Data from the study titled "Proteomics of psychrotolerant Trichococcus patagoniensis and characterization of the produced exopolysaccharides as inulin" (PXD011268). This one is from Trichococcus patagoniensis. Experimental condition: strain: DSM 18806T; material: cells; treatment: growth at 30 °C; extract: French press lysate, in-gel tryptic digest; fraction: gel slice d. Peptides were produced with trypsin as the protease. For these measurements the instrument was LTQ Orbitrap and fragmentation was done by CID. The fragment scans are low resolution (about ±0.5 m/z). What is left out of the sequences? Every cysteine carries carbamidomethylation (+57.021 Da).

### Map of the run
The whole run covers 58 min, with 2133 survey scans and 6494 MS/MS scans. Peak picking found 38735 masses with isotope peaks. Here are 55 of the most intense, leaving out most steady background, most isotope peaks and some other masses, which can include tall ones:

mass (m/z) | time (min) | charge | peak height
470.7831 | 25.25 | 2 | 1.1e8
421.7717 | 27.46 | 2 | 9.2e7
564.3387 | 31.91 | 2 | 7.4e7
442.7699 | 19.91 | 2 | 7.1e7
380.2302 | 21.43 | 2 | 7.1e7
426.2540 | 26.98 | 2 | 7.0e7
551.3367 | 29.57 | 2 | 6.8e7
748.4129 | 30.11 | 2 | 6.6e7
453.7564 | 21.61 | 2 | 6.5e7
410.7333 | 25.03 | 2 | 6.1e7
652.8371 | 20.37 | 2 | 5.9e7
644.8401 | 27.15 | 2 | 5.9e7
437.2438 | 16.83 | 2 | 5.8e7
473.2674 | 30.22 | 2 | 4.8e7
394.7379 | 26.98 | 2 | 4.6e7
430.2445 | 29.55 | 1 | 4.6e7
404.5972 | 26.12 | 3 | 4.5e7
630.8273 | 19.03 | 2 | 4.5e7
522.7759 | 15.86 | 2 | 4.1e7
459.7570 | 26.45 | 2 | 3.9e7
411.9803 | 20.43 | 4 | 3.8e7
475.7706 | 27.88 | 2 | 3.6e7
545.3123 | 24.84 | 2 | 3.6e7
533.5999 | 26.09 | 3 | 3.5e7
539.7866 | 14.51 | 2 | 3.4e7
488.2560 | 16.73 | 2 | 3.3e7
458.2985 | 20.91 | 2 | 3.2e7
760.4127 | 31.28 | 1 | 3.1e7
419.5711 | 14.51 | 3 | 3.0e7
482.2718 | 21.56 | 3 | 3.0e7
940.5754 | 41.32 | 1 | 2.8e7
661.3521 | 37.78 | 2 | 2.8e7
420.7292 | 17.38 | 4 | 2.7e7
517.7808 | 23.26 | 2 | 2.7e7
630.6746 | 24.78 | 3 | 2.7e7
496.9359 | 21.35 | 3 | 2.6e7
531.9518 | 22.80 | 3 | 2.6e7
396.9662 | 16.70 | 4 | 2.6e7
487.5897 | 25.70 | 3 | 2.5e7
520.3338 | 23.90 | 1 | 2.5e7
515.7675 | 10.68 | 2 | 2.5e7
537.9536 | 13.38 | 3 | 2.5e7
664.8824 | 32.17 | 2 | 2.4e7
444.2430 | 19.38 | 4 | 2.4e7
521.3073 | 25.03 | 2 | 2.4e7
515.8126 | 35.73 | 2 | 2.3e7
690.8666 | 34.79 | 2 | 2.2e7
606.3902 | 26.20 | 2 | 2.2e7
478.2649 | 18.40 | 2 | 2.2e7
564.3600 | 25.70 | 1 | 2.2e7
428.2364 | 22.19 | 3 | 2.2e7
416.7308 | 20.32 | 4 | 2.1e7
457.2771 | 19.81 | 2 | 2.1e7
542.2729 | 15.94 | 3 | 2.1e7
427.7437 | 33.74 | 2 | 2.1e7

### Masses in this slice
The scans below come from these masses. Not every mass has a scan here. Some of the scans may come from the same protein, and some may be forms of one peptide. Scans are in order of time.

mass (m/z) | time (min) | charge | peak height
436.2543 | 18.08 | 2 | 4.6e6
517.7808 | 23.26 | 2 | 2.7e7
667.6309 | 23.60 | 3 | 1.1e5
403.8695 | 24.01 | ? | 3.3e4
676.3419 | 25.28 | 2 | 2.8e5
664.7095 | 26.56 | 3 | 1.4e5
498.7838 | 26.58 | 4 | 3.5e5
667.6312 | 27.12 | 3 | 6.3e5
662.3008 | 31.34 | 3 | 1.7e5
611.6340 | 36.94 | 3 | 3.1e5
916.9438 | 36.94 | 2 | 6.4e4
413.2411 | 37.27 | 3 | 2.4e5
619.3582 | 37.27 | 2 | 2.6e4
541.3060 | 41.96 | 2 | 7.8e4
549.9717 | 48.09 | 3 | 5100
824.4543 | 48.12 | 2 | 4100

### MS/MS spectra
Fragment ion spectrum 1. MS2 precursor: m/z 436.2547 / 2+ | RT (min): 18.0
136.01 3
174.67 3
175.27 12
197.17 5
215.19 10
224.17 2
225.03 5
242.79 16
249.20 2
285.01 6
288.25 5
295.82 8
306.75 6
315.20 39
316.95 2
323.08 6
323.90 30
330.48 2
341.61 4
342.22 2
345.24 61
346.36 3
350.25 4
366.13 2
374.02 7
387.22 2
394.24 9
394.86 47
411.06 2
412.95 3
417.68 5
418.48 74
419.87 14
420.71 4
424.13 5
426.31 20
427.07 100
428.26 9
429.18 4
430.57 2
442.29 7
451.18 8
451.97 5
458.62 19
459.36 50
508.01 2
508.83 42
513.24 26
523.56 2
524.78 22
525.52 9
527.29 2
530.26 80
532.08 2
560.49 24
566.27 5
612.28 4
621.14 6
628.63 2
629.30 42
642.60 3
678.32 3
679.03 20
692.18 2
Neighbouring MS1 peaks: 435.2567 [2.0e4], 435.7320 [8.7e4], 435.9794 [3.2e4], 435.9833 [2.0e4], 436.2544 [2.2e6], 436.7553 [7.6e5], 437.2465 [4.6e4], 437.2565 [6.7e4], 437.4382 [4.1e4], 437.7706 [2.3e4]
Identified fragments: 175.27: y1 +R, 288.25: y2 +L, 345.24: y3 +G, 459.36: y4 +N, 530.26: y5 +A, 629.30: y6 +V, 315.20: y6^2, 342.22: b3 +EIV, 527.29: b5 +AN, 442.29: y4-NH3, 513.24: y5-NH3, 225.03: b2-H2O, 566.27: b6-H2O, 215.19: a2, 427.07: precursor-H2O^2
Assignment: EIVANGLR [almost certain]

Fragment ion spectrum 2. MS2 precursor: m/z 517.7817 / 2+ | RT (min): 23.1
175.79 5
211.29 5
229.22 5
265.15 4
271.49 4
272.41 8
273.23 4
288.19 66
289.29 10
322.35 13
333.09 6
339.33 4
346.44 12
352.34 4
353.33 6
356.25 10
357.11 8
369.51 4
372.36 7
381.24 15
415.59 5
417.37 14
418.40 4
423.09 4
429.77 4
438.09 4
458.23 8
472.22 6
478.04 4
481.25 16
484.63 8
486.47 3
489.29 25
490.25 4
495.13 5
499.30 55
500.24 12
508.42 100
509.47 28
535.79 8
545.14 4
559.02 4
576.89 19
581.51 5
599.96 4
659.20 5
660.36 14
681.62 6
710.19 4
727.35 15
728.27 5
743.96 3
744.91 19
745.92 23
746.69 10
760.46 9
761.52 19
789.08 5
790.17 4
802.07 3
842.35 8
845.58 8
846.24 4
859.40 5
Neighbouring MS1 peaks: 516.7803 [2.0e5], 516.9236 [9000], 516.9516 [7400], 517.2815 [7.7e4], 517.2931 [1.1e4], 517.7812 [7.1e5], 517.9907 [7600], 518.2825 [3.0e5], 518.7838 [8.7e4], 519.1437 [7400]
Identified fragments: no ion series assigned
Assignment: no confident match

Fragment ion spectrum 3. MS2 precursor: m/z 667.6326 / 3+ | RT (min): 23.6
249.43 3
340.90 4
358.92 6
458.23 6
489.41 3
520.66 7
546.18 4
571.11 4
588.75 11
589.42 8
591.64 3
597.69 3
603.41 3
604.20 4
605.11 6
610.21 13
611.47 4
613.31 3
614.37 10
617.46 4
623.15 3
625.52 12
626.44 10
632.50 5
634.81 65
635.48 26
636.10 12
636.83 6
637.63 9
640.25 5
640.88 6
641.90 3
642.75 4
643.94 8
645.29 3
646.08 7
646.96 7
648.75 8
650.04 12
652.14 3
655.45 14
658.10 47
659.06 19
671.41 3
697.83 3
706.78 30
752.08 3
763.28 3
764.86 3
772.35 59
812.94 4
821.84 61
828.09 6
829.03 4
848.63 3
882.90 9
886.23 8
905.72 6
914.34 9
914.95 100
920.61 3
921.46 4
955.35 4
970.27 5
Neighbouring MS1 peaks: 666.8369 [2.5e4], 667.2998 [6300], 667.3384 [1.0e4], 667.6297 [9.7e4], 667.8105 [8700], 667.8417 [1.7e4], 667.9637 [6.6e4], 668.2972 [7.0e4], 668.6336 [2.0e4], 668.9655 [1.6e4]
Identified fragments: 671.41: y11^2, 706.78: y12^2 +A, 772.35: y13^2 +M, 821.84: y14^2 +V, 886.23: y15^2 +E, 914.95: y16^2 +G, 458.23: b5, 625.52: b12^2, 588.75: y10-H2O^2
Assignment: ATGEVMAM(+15.99)GHTFEESM(+15.99)LK [almost certain]

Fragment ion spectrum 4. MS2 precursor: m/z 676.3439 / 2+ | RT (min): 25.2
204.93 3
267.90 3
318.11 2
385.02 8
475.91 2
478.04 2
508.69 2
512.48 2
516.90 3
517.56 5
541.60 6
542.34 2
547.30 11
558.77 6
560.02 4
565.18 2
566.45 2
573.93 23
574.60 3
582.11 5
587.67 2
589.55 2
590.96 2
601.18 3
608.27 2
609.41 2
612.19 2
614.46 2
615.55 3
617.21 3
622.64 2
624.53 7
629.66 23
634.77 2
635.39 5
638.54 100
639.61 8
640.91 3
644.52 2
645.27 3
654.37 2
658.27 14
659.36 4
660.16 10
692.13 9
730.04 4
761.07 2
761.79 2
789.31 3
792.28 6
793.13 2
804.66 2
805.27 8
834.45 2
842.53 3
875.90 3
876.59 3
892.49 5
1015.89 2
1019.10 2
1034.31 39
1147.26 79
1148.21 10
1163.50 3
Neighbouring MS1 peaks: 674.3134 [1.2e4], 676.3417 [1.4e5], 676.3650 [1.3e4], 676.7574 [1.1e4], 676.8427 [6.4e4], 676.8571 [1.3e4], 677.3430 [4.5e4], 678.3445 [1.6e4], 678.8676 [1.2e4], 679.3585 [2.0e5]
Identified fragments: 204.93: y2 +EG, 692.13: y7, 805.27: y8 +I, 547.30: b5, 660.16: b6 +I, 1034.31: b10, 1147.26: b11 +I, 638.54: b12^2 +E, 629.66: b12-H2O^2, 1148.21: b11 M+1
Assignment: KAM(+15.99)SIITDSAIEG [almost certain]

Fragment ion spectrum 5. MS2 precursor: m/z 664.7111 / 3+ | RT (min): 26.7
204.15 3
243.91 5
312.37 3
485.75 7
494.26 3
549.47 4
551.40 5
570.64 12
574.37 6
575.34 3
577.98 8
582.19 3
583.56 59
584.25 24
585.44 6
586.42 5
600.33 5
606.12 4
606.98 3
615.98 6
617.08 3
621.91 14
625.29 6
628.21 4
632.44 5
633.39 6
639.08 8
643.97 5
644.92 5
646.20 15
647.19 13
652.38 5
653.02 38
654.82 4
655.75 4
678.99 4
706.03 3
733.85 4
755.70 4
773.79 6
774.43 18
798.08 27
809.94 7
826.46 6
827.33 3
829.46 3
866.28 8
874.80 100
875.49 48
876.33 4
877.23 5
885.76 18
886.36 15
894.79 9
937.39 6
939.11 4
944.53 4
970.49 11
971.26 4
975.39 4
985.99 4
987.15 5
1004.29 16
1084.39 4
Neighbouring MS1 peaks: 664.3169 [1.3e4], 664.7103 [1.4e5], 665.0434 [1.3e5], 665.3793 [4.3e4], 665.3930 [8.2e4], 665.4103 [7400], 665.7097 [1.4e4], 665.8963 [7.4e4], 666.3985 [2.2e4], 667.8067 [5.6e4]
Identified fragments: 204.15: y2 +GK, 574.37: y5 +LKE, 774.43: y7 +SI, 970.49: y9 +PV, 485.75: y9^2, 706.03: y13^2, 798.08: y15^2 +PS, 826.46: y16^2 +G, 874.80: y17^2 +P, 583.56: y17^3, 621.91: y18^3 +N, 243.91: b2 +EN, 582.19: b6, 894.79: b17^2, 653.02: b7 or b13^2, 886.36: b17-H2O^2 or b17-NH3^2
Assignment: ENPGPSALKQPVSILKEGK [almost certain]

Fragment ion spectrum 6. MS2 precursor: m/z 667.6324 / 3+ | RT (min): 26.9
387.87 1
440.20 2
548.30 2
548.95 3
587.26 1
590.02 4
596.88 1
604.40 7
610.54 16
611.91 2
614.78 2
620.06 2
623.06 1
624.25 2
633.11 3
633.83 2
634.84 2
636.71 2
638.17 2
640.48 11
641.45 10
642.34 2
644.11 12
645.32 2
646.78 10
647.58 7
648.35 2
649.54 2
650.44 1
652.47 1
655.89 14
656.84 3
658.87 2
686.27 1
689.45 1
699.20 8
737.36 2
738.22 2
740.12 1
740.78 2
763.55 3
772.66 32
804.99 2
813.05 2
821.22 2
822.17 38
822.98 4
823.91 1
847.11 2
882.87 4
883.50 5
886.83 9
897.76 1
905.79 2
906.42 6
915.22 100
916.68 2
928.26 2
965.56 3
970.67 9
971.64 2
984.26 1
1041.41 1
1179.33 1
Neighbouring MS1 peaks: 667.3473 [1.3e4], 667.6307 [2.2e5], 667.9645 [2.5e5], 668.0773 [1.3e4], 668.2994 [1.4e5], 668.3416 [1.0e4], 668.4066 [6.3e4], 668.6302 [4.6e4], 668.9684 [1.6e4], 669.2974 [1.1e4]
The same precursor as scan 3, but 3 min later. A modification may sit on another residue here, which would move the fragments between the two sites. Recurring here: that scan's y13^2, y14^2 and y16^2.
Identified fragments: 883.50: y7, 590.02: y10^2 +GHT, 699.20: y12^2 +AM(+15.99), 772.66: y13^2 +M(+15.99), 822.17: y14^2 +V, 886.83: y15^2 +E, 915.22: y16^2 +G, 610.54: y16^3, 965.56: y17^2 +T, 644.11: y17^3, 440.20: b5-H2O
Assignment: ATGEVM(+15.99)AM(+15.99)GHTFEESMLK [highly likely]; else ATGEVM(+15.99)AMGHTFEESM(+15.99)LK [less likely]

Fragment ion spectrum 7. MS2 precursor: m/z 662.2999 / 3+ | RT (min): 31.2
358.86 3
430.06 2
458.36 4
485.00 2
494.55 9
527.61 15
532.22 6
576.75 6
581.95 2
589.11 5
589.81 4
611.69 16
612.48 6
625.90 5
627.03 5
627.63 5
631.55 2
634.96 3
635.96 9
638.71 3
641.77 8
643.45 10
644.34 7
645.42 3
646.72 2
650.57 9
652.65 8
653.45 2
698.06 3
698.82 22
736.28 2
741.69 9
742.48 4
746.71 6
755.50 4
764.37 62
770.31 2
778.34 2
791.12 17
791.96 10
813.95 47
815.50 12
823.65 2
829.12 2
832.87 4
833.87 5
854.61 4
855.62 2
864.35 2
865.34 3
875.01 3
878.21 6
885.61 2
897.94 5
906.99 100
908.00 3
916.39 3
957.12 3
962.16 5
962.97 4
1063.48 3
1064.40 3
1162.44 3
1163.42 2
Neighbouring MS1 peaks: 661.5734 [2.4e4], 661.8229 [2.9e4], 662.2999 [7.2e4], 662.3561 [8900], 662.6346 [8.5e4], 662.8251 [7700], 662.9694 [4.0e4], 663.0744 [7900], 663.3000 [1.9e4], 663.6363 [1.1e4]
Against scan 6, this peptide measures about 16.00 Da lighter. Shared peaks include that scan's y10^2 and y12^2. Moved by the same mass, divided by the ion's charge: that scan's y13^2 to 764.37, y14^2 to 813.95, y16^2 to 906.99.
Identified fragments: 736.28: y6, 589.81: y10^2, 698.82: y12^2 +AM(+15.99), 764.37: y13^2 +M, 813.95: y14^2 +V, 906.99: y16^2 +GE, 458.36: b5, 864.35: b9
Assignment: ATGEVMAM(+15.99)GHTFEESMLK [highly likely]

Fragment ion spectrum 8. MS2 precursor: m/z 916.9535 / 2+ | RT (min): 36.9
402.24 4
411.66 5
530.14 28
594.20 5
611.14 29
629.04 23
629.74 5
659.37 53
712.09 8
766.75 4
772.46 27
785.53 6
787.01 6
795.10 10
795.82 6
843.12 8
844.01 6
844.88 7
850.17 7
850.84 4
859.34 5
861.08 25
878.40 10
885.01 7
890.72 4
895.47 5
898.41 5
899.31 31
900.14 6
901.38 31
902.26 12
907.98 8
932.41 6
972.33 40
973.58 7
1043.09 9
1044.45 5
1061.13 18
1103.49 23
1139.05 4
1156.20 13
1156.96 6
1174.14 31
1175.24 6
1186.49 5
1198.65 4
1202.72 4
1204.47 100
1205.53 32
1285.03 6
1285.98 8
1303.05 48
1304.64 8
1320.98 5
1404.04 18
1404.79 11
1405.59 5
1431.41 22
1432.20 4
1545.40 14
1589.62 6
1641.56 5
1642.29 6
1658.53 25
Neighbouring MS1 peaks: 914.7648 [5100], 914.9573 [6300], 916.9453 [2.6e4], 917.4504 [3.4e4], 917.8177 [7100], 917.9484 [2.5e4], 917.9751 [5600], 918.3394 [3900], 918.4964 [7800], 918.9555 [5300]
Identified fragments: 402.24: y3 +NIR, 659.37: y5 +EQ, 772.46: y6 +I, 901.38: y7 +E, 972.33: y8 +A, 1103.49: y9 +M, 1204.47: y10 +T, 1404.79: y12 +TV, 766.75: y13^2 +Q, 1589.62: y14 +G, 795.10: y14^2, 859.34: y15^2 +Q, 629.04: b6, 861.08: b8 +TM, 932.41: b9 +A, 1061.13: b10 +E, 1174.14: b11 +I, 1431.41: b13 +EQ, 1545.40: b14 +N, 1658.53: b15 +I, 1186.49: y10-H2O, 611.14: b6-H2O, 712.09: b7-H2O, 843.12: b8-H2O, 1043.09: b10-H2O, 1044.45: b10-NH3, 1156.20: b11-H2O, 1641.56: b15-NH3, 530.14: y4 or b5, 907.98: precursor-H2O^2, 902.26: y7 M+1, 1175.24: b11 M+1, 1205.53: y10 M+1, 1405.59: y12 M+1
Assignment: DQGQTVTMAEIEQNIR [almost certain]

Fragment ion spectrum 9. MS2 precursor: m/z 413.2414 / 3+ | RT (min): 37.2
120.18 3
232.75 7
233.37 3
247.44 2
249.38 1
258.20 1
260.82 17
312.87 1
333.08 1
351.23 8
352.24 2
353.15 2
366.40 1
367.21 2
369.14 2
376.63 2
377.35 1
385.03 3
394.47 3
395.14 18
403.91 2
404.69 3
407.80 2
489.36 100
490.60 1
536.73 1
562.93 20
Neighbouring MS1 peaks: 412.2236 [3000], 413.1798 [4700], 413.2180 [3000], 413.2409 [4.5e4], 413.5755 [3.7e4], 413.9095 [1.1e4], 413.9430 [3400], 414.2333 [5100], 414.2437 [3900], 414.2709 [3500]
Identified fragments: 351.23: y6^2, 407.80: y7^2 +L, 489.36: y8^2 +Y, 562.93: y9^2 +F, 120.18: Imm-F
Assignment: LFYLGEALRR [almost certain]

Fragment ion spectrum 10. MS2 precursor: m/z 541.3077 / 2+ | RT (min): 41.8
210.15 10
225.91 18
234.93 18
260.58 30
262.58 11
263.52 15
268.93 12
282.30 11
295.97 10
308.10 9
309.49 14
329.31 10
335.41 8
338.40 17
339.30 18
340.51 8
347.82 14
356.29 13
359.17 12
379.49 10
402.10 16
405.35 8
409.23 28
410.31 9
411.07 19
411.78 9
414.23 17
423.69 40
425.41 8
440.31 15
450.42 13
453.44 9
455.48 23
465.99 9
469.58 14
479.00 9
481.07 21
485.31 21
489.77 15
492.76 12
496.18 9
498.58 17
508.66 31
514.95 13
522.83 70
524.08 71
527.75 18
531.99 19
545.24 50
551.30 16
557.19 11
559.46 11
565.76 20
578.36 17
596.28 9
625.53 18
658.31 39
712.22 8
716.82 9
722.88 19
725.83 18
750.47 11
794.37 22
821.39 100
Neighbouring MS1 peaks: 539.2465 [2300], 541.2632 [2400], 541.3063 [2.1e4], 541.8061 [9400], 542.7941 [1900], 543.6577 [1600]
Identified fragments: 359.17: y3 +ALR, 545.24: y5 +GE, 658.31: y6 +L, 821.39: y7 +Y, 794.37: b7
Assignment: LFYLGEALR [more likely than not]

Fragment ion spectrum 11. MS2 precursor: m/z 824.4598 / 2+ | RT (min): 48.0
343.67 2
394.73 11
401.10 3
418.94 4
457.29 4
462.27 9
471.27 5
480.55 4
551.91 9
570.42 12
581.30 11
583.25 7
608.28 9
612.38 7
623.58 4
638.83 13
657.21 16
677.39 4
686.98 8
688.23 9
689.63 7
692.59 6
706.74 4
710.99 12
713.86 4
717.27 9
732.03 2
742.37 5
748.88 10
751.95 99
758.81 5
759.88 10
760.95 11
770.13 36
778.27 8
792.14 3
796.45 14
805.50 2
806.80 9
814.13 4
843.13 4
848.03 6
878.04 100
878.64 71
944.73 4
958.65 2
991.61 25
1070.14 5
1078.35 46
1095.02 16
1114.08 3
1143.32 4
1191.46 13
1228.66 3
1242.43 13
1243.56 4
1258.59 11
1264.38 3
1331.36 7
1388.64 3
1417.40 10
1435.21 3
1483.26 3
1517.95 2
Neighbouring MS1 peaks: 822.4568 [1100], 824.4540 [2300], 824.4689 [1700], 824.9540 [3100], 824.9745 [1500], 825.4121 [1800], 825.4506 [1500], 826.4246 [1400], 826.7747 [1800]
Identified fragments: 878.04: y8, 991.61: y9 +I, 1078.35: y10 +S, 1191.46: y11 +L, 570.42: b5, 657.21: b6 +S, 770.13: b7 +I, 1331.36: b12, 1388.64: b13 +G, 742.37: a7
Assignment: IVDELSIPVM(+15.99)AFGLK [almost certain]

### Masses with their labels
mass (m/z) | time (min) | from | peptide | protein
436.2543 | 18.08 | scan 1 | EIVANGLR | Carbamoyl-phosphate synthase large subunit (A0A2T5IIM5)
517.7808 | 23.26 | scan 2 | no label | -
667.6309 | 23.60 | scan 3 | ATGEVMAM(+15.99)GHTFEESM(+15.99)LK | Carbamoyl-phosphate synthase large subunit (A0A2T5IIM5)
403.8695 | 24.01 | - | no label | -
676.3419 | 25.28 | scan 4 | KAM(+15.99)SIITDSAIEG | tig
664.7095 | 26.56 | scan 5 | ENPGPSALKQPVSILKEGK | 1-acyl-sn-glycerol-3-phosphate acyltransferase (A0A2T5IKB8)
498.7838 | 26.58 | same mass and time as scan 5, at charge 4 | ENPGPSALKQPVSILKEGK | 1-acyl-sn-glycerol-3-phosphate acyltransferase (A0A2T5IKB8)
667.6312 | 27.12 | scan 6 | ATGEVM(+15.99)AM(+15.99)GHTFEESMLK (site uncertain) | Carbamoyl-phosphate synthase large subunit (A0A2T5IIM5)
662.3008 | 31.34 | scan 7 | ATGEVMAM(+15.99)GHTFEESMLK | Carbamoyl-phosphate synthase large subunit (A0A2T5IIM5)
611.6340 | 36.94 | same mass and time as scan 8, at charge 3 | DQGQTVTMAEIEQNIR | Carbamoyl-phosphate synthase large subunit (A0A2T5IIM5)
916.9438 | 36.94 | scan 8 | DQGQTVTMAEIEQNIR | Carbamoyl-phosphate synthase large subunit (A0A2T5IIM5)
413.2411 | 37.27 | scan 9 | LFYLGEALRR | Carbamoyl-phosphate synthase large subunit (A0A2T5IIM5)
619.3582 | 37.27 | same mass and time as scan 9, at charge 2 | LFYLGEALRR | Carbamoyl-phosphate synthase large subunit (A0A2T5IIM5)
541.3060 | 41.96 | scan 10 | LFYLGEALR (uncertain) | Carbamoyl-phosphate synthase large subunit (A0A2T5IIM5), if the peptide is right
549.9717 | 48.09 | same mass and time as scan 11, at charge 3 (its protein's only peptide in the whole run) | IVDELSIPVM(+15.99)AFGLK | tdk (rests on one peptide)
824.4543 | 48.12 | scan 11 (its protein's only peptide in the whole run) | IVDELSIPVM(+15.99)AFGLK | tdk (rests on one peptide)

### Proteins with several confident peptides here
- Scans 1, 3, 6, 7, 8 and 9: 4 peptides of Carbamoyl-phosphate synthase large subunit (C8U37_11389, A0A2T5IIM5). These scans cover residues 190-197, 378-395, 412-427 and 434-443 of its 483 residues. Scan 10 may belong here too.